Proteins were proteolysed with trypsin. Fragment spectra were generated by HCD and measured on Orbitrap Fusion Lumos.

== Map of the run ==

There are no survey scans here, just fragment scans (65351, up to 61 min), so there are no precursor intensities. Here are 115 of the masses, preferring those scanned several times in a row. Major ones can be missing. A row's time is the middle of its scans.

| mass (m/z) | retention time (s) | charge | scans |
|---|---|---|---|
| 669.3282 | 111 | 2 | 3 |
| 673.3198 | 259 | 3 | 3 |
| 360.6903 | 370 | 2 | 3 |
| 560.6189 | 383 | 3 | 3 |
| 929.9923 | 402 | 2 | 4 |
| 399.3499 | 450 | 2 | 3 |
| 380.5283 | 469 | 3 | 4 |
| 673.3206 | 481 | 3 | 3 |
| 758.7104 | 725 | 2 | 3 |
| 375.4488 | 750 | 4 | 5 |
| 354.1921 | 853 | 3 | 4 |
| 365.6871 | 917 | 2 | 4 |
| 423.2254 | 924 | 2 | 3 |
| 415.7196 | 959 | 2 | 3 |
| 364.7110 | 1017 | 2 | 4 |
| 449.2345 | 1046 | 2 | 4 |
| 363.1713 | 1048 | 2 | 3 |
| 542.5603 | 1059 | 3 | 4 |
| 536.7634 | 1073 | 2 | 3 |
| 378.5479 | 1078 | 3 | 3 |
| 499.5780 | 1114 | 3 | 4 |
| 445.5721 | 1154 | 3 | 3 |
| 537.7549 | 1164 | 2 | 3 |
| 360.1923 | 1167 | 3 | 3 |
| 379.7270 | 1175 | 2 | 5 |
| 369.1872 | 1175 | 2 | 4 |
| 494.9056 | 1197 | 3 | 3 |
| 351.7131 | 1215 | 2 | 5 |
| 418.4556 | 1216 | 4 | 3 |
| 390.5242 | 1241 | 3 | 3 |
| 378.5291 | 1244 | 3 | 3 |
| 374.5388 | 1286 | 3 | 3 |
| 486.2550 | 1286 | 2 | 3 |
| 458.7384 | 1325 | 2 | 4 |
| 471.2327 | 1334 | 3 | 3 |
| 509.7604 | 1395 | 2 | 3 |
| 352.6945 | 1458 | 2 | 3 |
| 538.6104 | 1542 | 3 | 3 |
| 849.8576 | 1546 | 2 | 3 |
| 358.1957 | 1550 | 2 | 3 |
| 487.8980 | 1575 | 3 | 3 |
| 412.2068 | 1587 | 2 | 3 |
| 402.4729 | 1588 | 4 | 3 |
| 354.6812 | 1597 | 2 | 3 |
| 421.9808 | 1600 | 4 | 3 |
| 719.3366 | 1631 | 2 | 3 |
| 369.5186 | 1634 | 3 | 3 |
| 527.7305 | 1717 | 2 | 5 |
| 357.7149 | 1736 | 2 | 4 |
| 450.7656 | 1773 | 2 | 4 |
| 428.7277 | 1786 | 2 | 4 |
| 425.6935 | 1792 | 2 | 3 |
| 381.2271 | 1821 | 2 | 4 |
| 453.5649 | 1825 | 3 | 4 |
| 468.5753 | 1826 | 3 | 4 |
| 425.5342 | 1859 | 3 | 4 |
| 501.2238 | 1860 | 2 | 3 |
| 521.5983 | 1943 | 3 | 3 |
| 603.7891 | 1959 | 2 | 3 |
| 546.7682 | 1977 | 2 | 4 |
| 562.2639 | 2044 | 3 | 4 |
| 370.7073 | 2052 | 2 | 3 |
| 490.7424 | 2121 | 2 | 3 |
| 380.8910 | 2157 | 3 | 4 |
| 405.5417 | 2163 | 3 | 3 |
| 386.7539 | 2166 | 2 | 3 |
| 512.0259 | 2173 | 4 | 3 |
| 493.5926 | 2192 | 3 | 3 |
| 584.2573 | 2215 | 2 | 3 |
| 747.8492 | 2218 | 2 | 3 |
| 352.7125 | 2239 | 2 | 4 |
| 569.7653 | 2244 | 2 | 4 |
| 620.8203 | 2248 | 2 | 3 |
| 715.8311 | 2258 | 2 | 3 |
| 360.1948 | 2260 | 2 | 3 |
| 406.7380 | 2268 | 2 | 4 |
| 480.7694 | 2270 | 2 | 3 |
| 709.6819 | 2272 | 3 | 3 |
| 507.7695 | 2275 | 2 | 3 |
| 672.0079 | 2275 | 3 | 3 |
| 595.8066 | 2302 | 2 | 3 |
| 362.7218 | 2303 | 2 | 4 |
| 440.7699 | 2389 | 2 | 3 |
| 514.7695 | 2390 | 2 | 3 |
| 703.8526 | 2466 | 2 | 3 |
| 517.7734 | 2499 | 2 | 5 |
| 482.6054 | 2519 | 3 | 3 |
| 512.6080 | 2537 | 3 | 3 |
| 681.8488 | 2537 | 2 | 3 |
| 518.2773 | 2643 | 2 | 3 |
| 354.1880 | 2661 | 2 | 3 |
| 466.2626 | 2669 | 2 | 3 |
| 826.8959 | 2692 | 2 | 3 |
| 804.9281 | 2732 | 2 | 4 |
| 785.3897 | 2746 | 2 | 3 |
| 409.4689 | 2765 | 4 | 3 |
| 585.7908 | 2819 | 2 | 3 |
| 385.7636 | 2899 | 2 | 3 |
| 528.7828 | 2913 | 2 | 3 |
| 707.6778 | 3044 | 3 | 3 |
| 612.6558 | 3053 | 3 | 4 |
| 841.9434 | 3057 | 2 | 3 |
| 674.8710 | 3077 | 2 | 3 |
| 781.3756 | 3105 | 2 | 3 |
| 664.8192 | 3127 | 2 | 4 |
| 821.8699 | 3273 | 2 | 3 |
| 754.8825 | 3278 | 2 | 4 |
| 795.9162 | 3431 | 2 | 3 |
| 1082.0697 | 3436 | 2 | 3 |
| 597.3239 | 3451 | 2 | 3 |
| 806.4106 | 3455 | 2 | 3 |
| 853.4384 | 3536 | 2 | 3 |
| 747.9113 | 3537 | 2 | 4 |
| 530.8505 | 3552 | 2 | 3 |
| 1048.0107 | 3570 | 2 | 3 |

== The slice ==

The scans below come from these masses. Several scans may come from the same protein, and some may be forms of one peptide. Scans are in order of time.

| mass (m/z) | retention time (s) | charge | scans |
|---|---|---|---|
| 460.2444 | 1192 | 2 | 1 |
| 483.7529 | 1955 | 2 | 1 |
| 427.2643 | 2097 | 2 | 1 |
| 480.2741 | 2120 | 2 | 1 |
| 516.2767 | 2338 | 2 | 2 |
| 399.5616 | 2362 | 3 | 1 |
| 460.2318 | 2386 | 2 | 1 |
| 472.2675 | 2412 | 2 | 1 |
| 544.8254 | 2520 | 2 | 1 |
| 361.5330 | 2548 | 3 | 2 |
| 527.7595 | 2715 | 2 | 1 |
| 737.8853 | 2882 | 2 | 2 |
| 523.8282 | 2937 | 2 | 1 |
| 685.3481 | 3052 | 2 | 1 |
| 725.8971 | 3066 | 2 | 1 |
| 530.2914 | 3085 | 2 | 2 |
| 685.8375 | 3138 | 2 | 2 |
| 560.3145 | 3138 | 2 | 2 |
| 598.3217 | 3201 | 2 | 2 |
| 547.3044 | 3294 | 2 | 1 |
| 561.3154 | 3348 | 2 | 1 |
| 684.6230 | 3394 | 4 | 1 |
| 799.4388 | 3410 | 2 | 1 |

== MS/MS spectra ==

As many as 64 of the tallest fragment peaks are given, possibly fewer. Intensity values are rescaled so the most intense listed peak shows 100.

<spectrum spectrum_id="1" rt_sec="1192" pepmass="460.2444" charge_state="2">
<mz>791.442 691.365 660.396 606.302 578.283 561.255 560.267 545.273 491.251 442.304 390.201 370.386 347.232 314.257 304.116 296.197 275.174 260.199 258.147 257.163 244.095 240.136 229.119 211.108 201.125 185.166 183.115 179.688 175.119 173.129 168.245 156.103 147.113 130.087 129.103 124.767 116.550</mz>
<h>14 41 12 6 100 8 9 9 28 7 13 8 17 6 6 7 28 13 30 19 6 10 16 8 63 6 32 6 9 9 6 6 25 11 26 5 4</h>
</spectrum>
Matched peaks:
147.113 → y1 +K
275.174 → y2 +Q
390.201 → y3 +D
491.251 → y4 +T
578.283 → y5 +S
691.365 → y6 +I
229.119 → b2 +EV
129.103 → y1-H2O
130.087 → y1-NH3
257.163 → y2-H2O
258.147 → y2-NH3
560.267 → y5-H2O
561.255 → y5-NH3
211.108 → b2-H2O
201.125 → a2
244.095 → int(DQ)
304.116 → int(STD)
Ranking:
1) EVISTDQK (99%)

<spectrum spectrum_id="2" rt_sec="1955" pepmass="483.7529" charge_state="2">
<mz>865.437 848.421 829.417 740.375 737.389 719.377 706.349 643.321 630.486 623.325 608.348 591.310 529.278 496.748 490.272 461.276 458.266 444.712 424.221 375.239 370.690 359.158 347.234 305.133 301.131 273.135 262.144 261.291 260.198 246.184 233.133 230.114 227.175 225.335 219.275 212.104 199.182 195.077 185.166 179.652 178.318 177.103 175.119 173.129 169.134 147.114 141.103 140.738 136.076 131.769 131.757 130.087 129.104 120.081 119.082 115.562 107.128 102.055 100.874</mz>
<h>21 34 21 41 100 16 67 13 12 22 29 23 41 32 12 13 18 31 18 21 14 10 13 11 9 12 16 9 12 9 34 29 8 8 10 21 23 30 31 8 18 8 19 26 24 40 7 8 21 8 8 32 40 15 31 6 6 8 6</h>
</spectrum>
Matched peaks:
147.114 → y1 +K
260.198 → y2 +L
347.234 → y3 +S
461.276 → y4 +N
608.348 → y5 +F
737.389 → y6 +E
865.437 → y7 +Q
230.114 → b2 +TQ
359.158 → b3 +E
129.104 → y1-H2O
130.087 → y1-NH3
591.310 → y5-NH3
719.377 → y6-H2O
848.421 → y7-NH3
424.221 → y7-H2O²⁺
212.104 → b2-H2O
102.055 → imm(E)
120.081 → imm(F)
Ranking:
1) TQEFNSLK (99%)

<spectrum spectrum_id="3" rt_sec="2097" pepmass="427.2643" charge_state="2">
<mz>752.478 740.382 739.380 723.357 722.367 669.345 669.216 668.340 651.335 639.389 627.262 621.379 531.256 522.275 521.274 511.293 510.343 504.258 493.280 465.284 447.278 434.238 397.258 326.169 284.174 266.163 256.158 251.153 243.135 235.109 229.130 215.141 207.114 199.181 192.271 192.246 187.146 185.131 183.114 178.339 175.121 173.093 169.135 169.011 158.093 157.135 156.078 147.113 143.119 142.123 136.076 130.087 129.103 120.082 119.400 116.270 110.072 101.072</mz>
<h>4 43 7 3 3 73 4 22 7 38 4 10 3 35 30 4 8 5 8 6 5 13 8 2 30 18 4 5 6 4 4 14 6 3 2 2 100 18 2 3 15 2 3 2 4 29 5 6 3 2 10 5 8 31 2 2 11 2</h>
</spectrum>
Matched peaks:
147.113 → y1 +K
284.174 → y2 +H
397.258 → y3 +I
510.343 → y4 +L
639.389 → y5 +E
752.478 → y6 +I
215.141 → b2 +TI
129.103 → y1-H2O
130.087 → y1-NH3
266.163 → y2-H2O
621.379 → y5-H2O
326.169 → b3-H2O
187.146 → a2
493.280 → int(ELIH)
110.072 → imm(H)
Ranking:
1) TIELIHK (99%)
Apparently also in the isolation window: LAFSSTAR, 2+, precursor 426.74. Ions: y1 175.121, b2 185.131, y4 434.238, y5 521.274, y6 668.340, y7 739.380

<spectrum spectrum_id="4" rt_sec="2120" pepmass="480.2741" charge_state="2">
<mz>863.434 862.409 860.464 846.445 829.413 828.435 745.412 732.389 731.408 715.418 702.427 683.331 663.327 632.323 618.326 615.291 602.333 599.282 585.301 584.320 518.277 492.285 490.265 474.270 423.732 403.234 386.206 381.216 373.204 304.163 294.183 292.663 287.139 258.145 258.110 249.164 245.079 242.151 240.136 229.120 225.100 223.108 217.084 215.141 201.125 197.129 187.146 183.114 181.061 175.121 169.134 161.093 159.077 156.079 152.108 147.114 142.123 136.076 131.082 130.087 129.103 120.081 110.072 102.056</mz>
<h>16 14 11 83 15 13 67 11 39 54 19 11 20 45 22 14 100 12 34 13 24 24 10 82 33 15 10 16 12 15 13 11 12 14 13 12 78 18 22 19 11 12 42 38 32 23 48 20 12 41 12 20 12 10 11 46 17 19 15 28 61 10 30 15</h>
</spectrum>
Matched peaks:
147.114 → y1 +K
294.183 → y2 +F
381.216 → y3 +S
518.277 → y4 +H
632.323 → y5 +N
745.412 → y6 +L
373.204 → y6²⁺
846.445 → y7 +T
423.732 → y7²⁺
215.141 → b2 +LT
129.103 → y1-H2O
130.087 → y1-NH3
615.291 → y5-NH3
828.435 → y7-H2O
829.413 → y7-NH3
197.129 → b2-H2O
187.146 → a2
110.072 → imm(H)
120.081 → imm(F)
Ranking:
1) LTLNHSFK (99%)

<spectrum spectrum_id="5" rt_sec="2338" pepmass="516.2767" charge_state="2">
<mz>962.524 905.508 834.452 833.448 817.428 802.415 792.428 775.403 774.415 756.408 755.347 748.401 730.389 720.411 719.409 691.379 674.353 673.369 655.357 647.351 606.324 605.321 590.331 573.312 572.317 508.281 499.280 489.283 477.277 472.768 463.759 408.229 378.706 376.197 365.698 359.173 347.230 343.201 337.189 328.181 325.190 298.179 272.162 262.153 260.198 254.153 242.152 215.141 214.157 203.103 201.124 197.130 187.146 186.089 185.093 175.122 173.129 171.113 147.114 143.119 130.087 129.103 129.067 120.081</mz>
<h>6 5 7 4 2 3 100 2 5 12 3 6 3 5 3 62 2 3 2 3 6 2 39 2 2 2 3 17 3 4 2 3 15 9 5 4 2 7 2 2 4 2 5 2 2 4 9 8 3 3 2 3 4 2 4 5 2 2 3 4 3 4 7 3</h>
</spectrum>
Matched peaks:
147.114 → y1 +K
260.198 → y2 +I
347.230 → y3 +S
605.321 → y5 +EE
129.067 → b2 +AG
129.103 → y1-H2O
130.087 → y1-NH3
Ranking:
1) AGANLEESIK (90%)

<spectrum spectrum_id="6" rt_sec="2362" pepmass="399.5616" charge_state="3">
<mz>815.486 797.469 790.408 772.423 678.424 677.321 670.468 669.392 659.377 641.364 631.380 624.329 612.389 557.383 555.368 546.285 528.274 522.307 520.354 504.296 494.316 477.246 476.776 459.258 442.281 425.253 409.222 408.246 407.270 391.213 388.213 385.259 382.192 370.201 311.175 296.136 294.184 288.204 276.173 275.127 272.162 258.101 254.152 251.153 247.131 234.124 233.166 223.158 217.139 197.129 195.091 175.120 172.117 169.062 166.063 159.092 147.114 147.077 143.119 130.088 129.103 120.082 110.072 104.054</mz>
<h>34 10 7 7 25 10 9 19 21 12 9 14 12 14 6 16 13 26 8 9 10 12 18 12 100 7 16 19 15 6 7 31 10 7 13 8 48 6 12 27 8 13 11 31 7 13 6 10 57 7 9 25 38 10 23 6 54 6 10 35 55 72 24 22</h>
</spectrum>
Matched peaks:
147.114 → y1 +K
294.184 → y2 +F
407.270 → y3 +L
520.354 → y4 +L
678.424 → y6 +GT
815.486 → y7 +H
408.246 → y7²⁺
476.776 → y8²⁺ +H
382.192 → b3 +MIH
677.321 → b6 +HGT
790.408 → b7 +L
129.103 → y1-H2O
130.088 → y1-NH3
276.173 → y2-H2O
797.469 → y7-H2O
217.139 → a2
254.152 → int(GTL-H2O)
272.162 → int(GTL)
296.136 → int(HGT)
388.213 → int(IHH)
409.222 → int(HGTL)
104.054 → imm(M)
110.072 → imm(H)
120.082 → imm(F)
Ranking:
1) MIHHGTLLFK (99%)

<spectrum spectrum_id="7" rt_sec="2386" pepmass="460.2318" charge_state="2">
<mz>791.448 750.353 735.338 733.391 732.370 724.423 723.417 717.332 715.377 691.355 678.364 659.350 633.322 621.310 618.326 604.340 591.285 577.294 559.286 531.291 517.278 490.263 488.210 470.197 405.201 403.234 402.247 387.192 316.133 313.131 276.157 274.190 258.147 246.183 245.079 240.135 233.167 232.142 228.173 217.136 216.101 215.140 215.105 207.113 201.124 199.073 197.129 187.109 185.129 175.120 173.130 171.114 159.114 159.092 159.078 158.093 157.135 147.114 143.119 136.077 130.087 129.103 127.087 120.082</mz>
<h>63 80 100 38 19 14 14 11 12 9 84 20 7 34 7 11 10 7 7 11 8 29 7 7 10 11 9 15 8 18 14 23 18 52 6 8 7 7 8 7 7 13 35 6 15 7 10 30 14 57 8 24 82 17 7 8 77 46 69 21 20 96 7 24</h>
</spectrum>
Matched peaks:
147.114 → y1 +K
276.157 → y2 +E
405.201 → y3 +E
591.285 → y4 +W
735.338 → y6 +GS
185.129 → b2 +AL
129.103 → y1-H2O
130.087 → y1-NH3
258.147 → y2-H2O
387.192 → y3-H2O
717.332 → y6-H2O
157.135 → a2
159.092 → imm(W)
Ranking:
1) ALGSWEEK (99%)
Apparently also in the isolation window: KLFENLR, 2+, precursor 460.28. Ions: y1 175.120, y3 402.247, y4 531.291, y5 678.364, y6 791.448

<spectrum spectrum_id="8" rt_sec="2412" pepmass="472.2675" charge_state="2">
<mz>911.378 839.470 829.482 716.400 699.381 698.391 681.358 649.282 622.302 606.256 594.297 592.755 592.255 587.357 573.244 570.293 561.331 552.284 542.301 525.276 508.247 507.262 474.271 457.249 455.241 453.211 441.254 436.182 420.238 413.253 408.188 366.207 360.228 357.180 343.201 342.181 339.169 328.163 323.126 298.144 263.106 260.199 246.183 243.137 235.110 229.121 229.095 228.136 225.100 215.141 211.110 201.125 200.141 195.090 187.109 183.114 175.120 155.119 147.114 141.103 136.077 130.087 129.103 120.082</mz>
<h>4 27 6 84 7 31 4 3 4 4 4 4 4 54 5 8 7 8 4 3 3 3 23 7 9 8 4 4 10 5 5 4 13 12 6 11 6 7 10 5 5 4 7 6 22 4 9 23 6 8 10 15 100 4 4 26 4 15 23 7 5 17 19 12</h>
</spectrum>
Matched peaks:
147.114 → y1 +K
246.183 → y2 +V
360.228 → y3 +N
474.271 → y4 +N
587.357 → y5 +L
716.400 → y6 +E
829.482 → y7 +L
228.136 → b2 +NL
357.180 → b3 +E
129.103 → y1-H2O
130.087 → y1-NH3
343.201 → y3-NH3
457.249 → y4-NH3
698.391 → y6-H2O
211.110 → b2-NH3
339.169 → b3-H2O
200.141 → a2
215.141 → int(LE-CO)
229.095 → int(NN)
243.137 → int(LE)
328.163 → int(NNV)
342.181 → int(LNN)
Ranking:
1) NLELNNVK (99%)

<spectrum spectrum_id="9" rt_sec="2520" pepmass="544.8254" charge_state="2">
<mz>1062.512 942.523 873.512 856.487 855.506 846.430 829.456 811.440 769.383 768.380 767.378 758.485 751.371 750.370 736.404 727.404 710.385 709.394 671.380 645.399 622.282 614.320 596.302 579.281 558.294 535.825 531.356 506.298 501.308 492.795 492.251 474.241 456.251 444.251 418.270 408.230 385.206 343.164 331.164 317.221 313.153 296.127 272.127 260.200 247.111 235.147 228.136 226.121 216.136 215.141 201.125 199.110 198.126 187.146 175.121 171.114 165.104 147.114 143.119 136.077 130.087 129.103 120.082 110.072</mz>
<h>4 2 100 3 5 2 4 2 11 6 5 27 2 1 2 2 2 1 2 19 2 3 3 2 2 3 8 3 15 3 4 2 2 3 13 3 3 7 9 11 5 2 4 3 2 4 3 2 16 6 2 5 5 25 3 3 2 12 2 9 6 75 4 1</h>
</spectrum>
Matched peaks:
147.114 → y1 +K
260.200 → y2 +L
317.221 → y3 +G
418.270 → y4 +T
531.356 → y5 +L
645.399 → y6 +N
758.485 → y7 +L
873.512 → y8 +D
501.308 → y9²⁺ +K
216.136 → b2 +SK
331.164 → b3 +D
444.251 → b4 +L
558.294 → b5 +N
671.380 → b6 +L
829.456 → b8 +TG
129.103 → y1-H2O
130.087 → y1-NH3
855.506 → y8-H2O
856.487 → y8-NH3
492.795 → y9-NH3²⁺
198.126 → b2-H2O
199.110 → b2-NH3
313.153 → b3-H2O
811.440 → b8-H2O
143.119 → int(GL-CO)
171.114 → int(GL)
187.146 → int(LT-CO)
215.141 → int(LT)
228.136 → int(LN)
343.164 → int(DLN)
456.251 → int(DLNL)
Ranking:
1) SKDLNLTGLK (99%)

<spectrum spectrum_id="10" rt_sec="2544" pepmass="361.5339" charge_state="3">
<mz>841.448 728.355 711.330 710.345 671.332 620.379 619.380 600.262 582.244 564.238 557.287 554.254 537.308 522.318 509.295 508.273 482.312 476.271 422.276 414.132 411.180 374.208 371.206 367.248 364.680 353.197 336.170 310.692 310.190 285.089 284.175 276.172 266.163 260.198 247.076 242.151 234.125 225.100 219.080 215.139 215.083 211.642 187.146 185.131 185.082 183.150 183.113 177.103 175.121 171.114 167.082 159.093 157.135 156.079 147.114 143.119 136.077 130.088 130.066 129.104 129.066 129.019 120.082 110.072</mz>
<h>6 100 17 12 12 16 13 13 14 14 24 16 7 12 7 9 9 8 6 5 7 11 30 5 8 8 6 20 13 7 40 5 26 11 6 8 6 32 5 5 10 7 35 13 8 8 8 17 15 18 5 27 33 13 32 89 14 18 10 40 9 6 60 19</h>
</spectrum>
Matched peaks:
147.114 → y1 +K
284.175 → y2 +H
371.206 → y3 +S
557.287 → y4 +W
671.332 → y5 +N
336.170 → y5²⁺
728.355 → y6 +G
364.680 → y6²⁺
841.448 → y7 +I
185.131 → b2 +IA
242.151 → b3 +G
129.104 → y1-H2O
130.088 → y1-NH3
266.163 → y2-H2O
353.197 → y3-H2O
177.103 → y3-H2O²⁺
710.345 → y6-H2O
711.330 → y6-NH3
157.135 → a2
411.180 → int(WSH)
110.072 → imm(H)
159.093 → imm(W)
Ranking:
1) IAGIGNWSHK (99%)

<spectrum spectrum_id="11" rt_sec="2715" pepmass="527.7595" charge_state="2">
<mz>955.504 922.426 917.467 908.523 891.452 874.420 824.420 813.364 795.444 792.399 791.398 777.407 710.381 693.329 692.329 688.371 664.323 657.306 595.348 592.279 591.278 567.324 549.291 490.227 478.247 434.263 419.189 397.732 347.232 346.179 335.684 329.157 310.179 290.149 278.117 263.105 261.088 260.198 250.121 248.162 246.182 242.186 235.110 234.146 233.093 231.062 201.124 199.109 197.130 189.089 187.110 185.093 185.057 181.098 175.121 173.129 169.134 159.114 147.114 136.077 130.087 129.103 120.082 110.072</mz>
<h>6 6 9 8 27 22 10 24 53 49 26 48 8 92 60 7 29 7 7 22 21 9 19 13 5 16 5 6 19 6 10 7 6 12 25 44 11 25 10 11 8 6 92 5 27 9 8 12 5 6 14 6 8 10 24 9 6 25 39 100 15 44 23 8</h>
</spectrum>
Matched peaks:
147.114 → y1 +K
260.198 → y2 +L
347.232 → y3 +S
434.263 → y4 +S
549.291 → y5 +D
664.323 → y6 +D
777.407 → y7 +L
891.452 → y8 +N
278.117 → b2 +YN
129.103 → y1-H2O
130.087 → y1-NH3
242.186 → y2-H2O
874.420 → y8-NH3
261.088 → b2-NH3
250.121 → a2
136.077 → imm(Y)
Ranking:
1) YNLDDSSLK (99%)

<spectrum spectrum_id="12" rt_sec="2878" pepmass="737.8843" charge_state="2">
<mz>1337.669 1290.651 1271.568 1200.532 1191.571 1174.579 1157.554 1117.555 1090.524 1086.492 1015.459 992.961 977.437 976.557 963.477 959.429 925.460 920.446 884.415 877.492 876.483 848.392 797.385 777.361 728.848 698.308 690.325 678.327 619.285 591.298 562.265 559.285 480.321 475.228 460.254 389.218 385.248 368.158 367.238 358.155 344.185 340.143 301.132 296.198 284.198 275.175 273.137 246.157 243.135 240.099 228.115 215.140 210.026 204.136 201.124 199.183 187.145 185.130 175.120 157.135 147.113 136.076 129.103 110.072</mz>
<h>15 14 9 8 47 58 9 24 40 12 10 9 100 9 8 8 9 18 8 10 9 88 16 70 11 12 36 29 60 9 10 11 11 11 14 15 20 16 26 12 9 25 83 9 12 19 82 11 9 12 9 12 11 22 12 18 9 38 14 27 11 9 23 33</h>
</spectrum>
Matched peaks:
175.120 → y1 +R
475.228 → y4 +GNE
562.265 → y5 +S
619.285 → y6 +G
690.325 → y7 +A
777.361 → y8 +S
848.392 → y9 +A
977.437 → y10 +E
1090.524 → y11 +L
1191.571 → y12 +T
1290.651 → y13 +V
185.130 → b2 +AI
284.198 → b3 +V
385.248 → b4 +T
959.429 → y10-H2O
367.238 → b4-H2O
480.321 → b5-H2O
157.135 → a2
187.145 → int(TL-CO)
201.124 → int(VT)
215.140 → int(TL)
243.135 → int(LE)
344.185 → int(TLE)
Ranking:
1) AIVTLEASAGSGNER (99%)
Apparently also in the isolation window: HYGPGWVSMANAGK, 2+, precursor 737.85. Ions: y1 147.113, y2 204.136, y3 275.175, b2 301.132, b3 358.155, y4 389.218, y5 460.254, y6 591.298, y7 678.327, b6 698.308, b7 797.385, b8 884.415, y9 963.477, b9 1015.459, b10 1086.492, y11 1117.555, y12 1174.579, b11 1200.532, b12 1271.568

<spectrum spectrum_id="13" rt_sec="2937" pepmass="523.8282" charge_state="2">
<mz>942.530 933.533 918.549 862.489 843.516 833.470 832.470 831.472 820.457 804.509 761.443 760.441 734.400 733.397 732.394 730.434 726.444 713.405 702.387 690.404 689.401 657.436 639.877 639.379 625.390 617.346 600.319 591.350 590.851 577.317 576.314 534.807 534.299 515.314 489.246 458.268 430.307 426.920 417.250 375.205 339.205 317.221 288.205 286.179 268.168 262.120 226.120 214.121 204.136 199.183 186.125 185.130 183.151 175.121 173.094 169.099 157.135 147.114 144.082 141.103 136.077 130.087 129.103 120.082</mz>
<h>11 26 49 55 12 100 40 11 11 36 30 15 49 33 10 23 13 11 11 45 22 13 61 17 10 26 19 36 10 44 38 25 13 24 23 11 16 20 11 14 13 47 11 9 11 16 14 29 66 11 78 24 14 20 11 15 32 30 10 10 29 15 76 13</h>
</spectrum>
Matched peaks:
147.114 → y1 +K
204.136 → y2 +G
317.221 → y3 +L
430.307 → y4 +I
657.436 → y6 +NL
804.509 → y7 +F
918.549 → y8 +N
617.346 → b5
730.434 → b6 +I
843.516 → b7 +L
129.103 → y1-H2O
130.087 → y1-NH3
186.125 → y2-H2O
226.120 → b2-NH3
600.319 → b5-NH3
713.405 → b6-NH3
515.314 → precursor-NH3²⁺
375.205 → int(FNL)
489.246 → int(NFNL)
120.082 → imm(F)
Ranking:
1) KNFNLILGK (99%)

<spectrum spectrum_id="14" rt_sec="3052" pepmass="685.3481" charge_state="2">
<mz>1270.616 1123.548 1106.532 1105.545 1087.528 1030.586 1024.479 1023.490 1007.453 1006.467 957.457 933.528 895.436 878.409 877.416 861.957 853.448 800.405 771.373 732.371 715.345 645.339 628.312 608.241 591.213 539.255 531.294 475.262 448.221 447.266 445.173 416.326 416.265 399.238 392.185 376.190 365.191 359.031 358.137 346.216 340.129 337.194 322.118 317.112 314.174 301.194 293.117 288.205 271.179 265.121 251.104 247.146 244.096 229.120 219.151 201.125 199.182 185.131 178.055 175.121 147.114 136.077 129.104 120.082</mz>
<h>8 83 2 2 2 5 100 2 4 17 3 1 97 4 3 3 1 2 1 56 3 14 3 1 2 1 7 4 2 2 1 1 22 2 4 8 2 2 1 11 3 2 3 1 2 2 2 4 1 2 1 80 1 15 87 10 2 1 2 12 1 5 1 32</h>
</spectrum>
Matched peaks:
175.121 → y1 +R
288.205 → y2 +I
416.265 → y3 +Q
531.294 → y4 +D
645.339 → y5 +N
732.371 → y6 +S
895.436 → y7 +Y
448.221 → y7²⁺
1024.479 → y8 +E
1123.548 → y9 +V
1270.616 → y10 +F
247.146 → b2 +VF
346.216 → b3 +V
475.262 → b4 +E
271.179 → y2-NH3
399.238 → y3-NH3
628.312 → y5-NH3
715.345 → y6-NH3
877.416 → y7-H2O
878.409 → y7-NH3
1006.467 → y8-H2O
1007.453 → y8-NH3
1105.545 → y9-H2O
1106.532 → y9-NH3
219.151 → a2
447.266 → a4
201.125 → int(VE-CO)
229.120 → int(VE)
244.096 → int(DQ)
251.104 → int(YS)
265.121 → int(EY-CO)
293.117 → int(EY)
317.112 → int(SND)
358.137 → int(NDQ)
376.190 → int(FVE)
392.185 → int(VEY)
445.173 → int(SNDQ)
539.255 → int(FVEY)
120.082 → imm(F)
136.077 → imm(Y)
Ranking:
1) VFVEYSNDQIR (99%)

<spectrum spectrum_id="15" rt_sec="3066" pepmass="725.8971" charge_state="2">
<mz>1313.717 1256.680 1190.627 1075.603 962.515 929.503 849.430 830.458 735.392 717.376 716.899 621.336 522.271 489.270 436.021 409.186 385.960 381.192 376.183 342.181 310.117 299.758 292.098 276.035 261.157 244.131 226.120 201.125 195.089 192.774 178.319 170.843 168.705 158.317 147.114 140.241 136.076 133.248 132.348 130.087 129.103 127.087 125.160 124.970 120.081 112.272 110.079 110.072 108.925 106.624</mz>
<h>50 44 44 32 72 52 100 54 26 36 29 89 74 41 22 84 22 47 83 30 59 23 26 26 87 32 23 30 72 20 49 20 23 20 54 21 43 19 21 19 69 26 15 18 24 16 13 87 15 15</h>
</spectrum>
Matched peaks:
147.114 → y1 +K
261.157 → y2 +N
376.183 → y3 +N[+0.9840]
489.270 → y4 +I
929.503 → y8
1256.680 → y11 +DVI
1313.717 → y12 +G
195.089 → b2 +HG
310.117 → b3 +D
409.186 → b4 +V
522.271 → b5 +I
621.336 → b6 +V
735.392 → b7 +N
849.430 → b8 +N
962.515 → b9 +L
1075.603 → b10 +I
1190.627 → b11 +N[+0.9840]
129.103 → y1-H2O
130.087 → y1-NH3
244.131 → y2-NH3
381.192 → a4
717.376 → precursor-NH3²⁺
342.181 → int(NNL)
110.072 → imm(H)
Ranking:
1) HGDVIVNNLIN[+0.9840]NK (99%)

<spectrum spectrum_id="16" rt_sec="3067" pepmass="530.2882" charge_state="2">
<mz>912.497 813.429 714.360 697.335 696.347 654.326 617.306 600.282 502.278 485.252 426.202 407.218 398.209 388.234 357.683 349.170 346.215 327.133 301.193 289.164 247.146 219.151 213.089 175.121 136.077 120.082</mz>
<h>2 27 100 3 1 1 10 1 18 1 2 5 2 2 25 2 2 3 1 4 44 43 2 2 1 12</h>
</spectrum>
Matched peaks:
175.121 → y1 +R
289.164 → y3 +GG
388.234 → y4 +V
502.278 → y5 +N
617.306 → y6 +D
714.360 → y7 +P
357.683 → y7²⁺
813.429 → y8 +V
407.218 → y8²⁺
912.497 → y9 +V
247.146 → b2 +FV
346.215 → b3 +V
485.252 → y5-NH3
600.282 → y6-NH3
696.347 → y7-H2O
697.335 → y7-NH3
349.170 → y7-NH3²⁺
398.209 → y8-H2O²⁺
654.326 → b6-H2O
219.151 → a2
213.089 → int(PD)
327.133 → int(PDN)
426.202 → int(VPDN)
120.082 → imm(F)
Ranking:
1) FVVPDNVGGR (99%)

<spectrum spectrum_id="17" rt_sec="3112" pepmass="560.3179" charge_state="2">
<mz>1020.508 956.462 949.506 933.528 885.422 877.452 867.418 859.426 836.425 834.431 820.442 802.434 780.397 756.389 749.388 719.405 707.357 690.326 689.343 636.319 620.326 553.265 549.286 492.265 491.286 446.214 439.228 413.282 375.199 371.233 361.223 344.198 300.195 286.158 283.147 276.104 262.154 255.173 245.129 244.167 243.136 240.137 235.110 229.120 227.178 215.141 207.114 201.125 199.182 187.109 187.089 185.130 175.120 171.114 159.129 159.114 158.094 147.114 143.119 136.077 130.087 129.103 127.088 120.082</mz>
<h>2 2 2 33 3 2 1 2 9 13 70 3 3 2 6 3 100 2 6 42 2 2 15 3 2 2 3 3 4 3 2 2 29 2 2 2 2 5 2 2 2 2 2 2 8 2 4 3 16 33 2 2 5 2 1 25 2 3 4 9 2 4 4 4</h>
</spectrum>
Matched peaks:
175.120 → y1 +R
262.154 → y2 +S
361.223 → y3 +V
492.265 → y4 +M
549.286 → y5 +G
636.319 → y6 +S
707.357 → y7 +A
820.442 → y8 +I
933.528 → y9 +I
187.109 → b2 +SV
300.195 → b3 +I
413.282 → b4 +I
158.094 → y1-NH3
245.129 → y2-NH3
344.198 → y3-NH3
689.343 → y7-H2O
690.326 → y7-NH3
802.434 → y8-H2O
159.114 → a2
185.130 → int(IA)
199.182 → int(II-CO)
227.178 → int(II)
276.104 → int(SGM)
Ranking:
1) SVIIASGMVSR (99%)

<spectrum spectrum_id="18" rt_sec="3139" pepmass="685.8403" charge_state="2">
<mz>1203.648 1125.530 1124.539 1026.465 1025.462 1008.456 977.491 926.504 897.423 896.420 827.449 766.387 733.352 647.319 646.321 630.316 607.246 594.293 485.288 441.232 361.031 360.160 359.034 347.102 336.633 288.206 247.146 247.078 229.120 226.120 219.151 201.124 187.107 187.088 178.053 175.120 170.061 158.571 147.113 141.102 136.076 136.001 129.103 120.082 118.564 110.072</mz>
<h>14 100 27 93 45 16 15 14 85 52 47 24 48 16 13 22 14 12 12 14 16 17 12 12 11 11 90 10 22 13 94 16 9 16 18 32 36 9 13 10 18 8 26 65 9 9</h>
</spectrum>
Relative to scan 14, the neutral mass is about 0.98 Da heavier. Recurring here: that scan's b2, y1 and y2. Shifted by that mass: that scan's y5 to 646.321, y6 to 733.352, y7 to 896.420, y8 to 1025.462, y9 to 1124.539.
Matched peaks:
175.120 → y1 +R
288.206 → y2 +I
646.321 → y5 +NDQ[+0.9840]
733.352 → y6 +S
896.420 → y7 +Y
1025.462 → y8 +E
1124.539 → y9 +V
247.146 → b2 +VF
219.151 → a2
120.082 → imm(F)
136.076 → imm(Y)
Ranking:
1) VFVEYSNDQ[+0.9840]IR (75%)
2) VFVEYSN[+0.9840]DQIR (25%)

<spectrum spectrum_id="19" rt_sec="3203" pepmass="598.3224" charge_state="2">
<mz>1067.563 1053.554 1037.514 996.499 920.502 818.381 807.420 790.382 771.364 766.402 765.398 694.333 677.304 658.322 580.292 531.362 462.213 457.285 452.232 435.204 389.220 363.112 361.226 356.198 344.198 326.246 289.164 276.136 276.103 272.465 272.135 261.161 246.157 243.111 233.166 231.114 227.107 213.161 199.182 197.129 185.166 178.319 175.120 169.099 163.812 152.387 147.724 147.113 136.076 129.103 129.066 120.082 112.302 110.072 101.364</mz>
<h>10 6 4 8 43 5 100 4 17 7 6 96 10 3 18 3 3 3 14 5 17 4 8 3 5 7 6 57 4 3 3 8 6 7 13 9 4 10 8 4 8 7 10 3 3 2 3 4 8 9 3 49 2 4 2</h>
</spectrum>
Matched peaks:
175.120 → y1 +R
289.164 → y2 +N
452.232 → y3 +Y
580.292 → y4 +Q
694.333 → y5 +N
807.420 → y6 +I
920.502 → y7 +L
1067.563 → y8 +F
129.066 → b2 +GA
276.136 → b3 +F
389.220 → b4 +L
272.135 → y2-NH3
435.204 → y3-NH3
677.304 → y5-NH3
790.382 → y6-NH3
361.226 → a4
233.166 → int(FL-CO)
243.111 → int(NQ)
261.161 → int(FL)
356.198 → int(INQ)
120.082 → imm(F)
136.076 → imm(Y)
Ranking:
1) GAFLINQYNR (99%)

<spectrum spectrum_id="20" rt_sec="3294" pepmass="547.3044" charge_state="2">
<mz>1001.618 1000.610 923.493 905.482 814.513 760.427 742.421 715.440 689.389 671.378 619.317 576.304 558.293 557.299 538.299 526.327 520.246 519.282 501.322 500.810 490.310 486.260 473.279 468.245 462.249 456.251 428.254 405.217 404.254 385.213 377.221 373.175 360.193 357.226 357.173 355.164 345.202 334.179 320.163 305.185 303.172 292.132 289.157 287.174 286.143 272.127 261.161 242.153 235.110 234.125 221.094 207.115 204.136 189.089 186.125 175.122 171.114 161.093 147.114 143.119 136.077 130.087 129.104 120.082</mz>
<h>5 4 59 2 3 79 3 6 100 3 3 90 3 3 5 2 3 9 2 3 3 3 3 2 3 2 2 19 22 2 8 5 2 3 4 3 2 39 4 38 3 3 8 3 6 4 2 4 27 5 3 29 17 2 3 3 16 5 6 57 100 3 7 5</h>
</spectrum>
Matched peaks:
147.114 → y1 +K
204.136 → y2 +G
305.185 → y3 +T
404.254 → y4 +V
519.282 → y5 +D
576.304 → y6 +G
689.389 → y7 +L
345.202 → y7²⁺
760.427 → y8 +A
923.493 → y9 +Y
462.249 → y9²⁺
171.114 → b2 +GI
334.179 → b3 +Y
405.217 → b4 +A
129.104 → y1-H2O
130.087 → y1-NH3
186.125 → y2-H2O
287.174 → y3-H2O
558.293 → y6-H2O
671.378 → y7-H2O
742.421 → y8-H2O
905.482 → y9-H2O
143.119 → a2
377.221 → a4
538.299 → precursor-H2O²⁺
207.115 → int(YA-CO)
235.110 → int(YA)
242.153 → int(ALG)
272.127 → int(GDV)
286.143 → int(LGD)
373.175 → int(GDVT)
385.213 → int(LGDV)
136.077 → imm(Y)
Ranking:
1) GIYALGDVTGK (99%)

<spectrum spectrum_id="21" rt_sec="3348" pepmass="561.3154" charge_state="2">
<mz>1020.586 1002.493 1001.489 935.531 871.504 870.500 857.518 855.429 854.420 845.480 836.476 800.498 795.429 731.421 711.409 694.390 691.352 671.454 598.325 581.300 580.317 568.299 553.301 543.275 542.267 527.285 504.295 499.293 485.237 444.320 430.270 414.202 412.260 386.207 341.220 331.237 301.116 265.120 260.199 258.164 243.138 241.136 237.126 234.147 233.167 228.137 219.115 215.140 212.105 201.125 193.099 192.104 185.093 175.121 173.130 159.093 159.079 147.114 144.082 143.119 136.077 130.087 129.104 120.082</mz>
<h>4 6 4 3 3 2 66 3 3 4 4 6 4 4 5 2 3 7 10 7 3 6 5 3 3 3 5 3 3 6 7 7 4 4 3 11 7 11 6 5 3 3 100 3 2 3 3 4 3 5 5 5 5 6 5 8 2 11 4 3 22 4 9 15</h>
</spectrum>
Matched peaks:
147.114 → y1 +K
260.199 → y2 +I
331.237 → y3 +A
444.320 → y4 +L
671.454 → y6 +NL
800.498 → y7 +E
857.518 → y8 +G
1020.586 → y9 +Y
265.120 → b2 +TY
129.104 → y1-H2O
130.087 → y1-NH3
237.126 → a2
228.137 → int(NL)
301.116 → int(GEN)
341.220 → int(NLL)
412.260 → int(NLLA)
414.202 → int(GENL)
136.077 → imm(Y)
Ranking:
1) TYGENLLAIK (90%)

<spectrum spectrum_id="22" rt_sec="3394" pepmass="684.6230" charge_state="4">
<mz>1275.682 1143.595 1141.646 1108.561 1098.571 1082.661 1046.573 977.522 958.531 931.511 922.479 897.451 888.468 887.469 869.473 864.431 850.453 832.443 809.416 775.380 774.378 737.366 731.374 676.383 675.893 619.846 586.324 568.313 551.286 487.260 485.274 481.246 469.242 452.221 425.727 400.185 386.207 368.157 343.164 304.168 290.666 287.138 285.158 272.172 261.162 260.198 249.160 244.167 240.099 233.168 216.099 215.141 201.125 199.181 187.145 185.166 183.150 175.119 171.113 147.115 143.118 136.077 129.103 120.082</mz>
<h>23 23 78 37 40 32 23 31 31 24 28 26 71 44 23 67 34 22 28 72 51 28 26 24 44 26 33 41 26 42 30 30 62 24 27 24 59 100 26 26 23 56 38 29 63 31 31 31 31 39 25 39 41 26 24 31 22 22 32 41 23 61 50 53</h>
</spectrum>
Matched peaks:
147.115 → y1 +K
260.198 → y2 +L
187.145 → y3²⁺ +L
958.531 → y8
737.366 → b6
850.453 → b7 +I
425.727 → b7²⁺
731.374 → b13²⁺
129.103 → y1-H2O
832.443 → b7-H2O
931.511 → b8-H2O
Ranking:
1) HKNEVEIVAVNDLTQSSTLM[+15.9949]HLLK (90%)

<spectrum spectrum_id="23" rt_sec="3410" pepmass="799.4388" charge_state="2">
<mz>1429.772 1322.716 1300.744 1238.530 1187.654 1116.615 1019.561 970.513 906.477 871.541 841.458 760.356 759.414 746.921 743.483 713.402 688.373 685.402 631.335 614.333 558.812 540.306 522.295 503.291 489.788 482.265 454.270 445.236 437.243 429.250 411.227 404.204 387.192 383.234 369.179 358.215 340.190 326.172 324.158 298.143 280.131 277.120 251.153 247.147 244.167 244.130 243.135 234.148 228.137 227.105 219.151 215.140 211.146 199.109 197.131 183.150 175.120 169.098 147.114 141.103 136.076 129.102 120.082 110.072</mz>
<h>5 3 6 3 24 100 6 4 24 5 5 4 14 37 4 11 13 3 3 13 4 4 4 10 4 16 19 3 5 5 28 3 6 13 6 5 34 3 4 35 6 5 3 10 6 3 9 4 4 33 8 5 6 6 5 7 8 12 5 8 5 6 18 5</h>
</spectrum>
Matched peaks:
147.114 → y1 +K
503.291 → y4 +VQE
688.373 → y6 +GQ
759.414 → y7 +A
906.477 → y8 +F
1019.561 → y9 +I
1116.615 → y10 +P
558.812 → y10²⁺
1187.654 → y11 +A
1300.744 → y12 +L
1429.772 → y13 +E
169.098 → b2 +AP
298.143 → b3 +E
411.227 → b4 +L
482.265 → b5 +A
1322.716 → b13
129.102 → y1-H2O
387.192 → y3-NH3
445.236 → y8-NH3²⁺
280.131 → b3-H2O
141.103 → a2
383.234 → a4
454.270 → a5
183.150 → int(PI-CO)
199.109 → int(PE-CO)
211.146 → int(PI)
215.140 → int(EL-CO)
227.105 → int(PE)
228.137 → int(QV)
243.135 → int(EL)
340.190 → int(PEL)
358.215 → int(PIF)
429.250 → int(APIF)
614.333 → int(PIFAGQ)
120.082 → imm(F)
Ranking:
1) APELAPIFAGQVQEK (99%)

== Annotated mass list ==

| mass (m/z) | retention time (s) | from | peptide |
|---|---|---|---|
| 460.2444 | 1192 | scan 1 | EVISTDQK |
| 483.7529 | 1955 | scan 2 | TQEFNSLK |
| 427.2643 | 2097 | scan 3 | TIELIHK |
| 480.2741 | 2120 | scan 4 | LTLNHSFK |
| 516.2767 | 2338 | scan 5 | AGANLEESIK |
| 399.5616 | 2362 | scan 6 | MIHHGTLLFK |
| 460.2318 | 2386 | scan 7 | ALGSWEEK |
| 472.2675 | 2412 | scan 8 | NLELNNVK |
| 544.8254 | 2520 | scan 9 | SKDLNLTGLK |
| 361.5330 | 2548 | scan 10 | IAGIGNWSHK |
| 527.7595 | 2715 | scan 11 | YNLDDSSLK |
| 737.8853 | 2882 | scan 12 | AIVTLEASAGSGNER |
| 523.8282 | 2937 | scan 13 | KNFNLILGK |
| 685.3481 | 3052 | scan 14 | VFVEYSNDQIR |
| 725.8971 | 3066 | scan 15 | HGDVIVNNLIN[+0.9840]NK |
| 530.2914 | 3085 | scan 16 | FVVPDNVGGR |
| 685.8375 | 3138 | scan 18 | VFVEYSNDQ[+0.9840]IR (site uncertain) |
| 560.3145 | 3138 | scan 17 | SVIIASGMVSR |
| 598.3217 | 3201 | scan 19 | GAFLINQYNR |
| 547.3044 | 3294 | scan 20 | GIYALGDVTGK |
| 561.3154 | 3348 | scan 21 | TYGENLLAIK |
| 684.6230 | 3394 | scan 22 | HKNEVEIVAVNDLTQSSTLM[+15.9949]HLLK |
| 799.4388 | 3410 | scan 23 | APELAPIFAGQVQEK |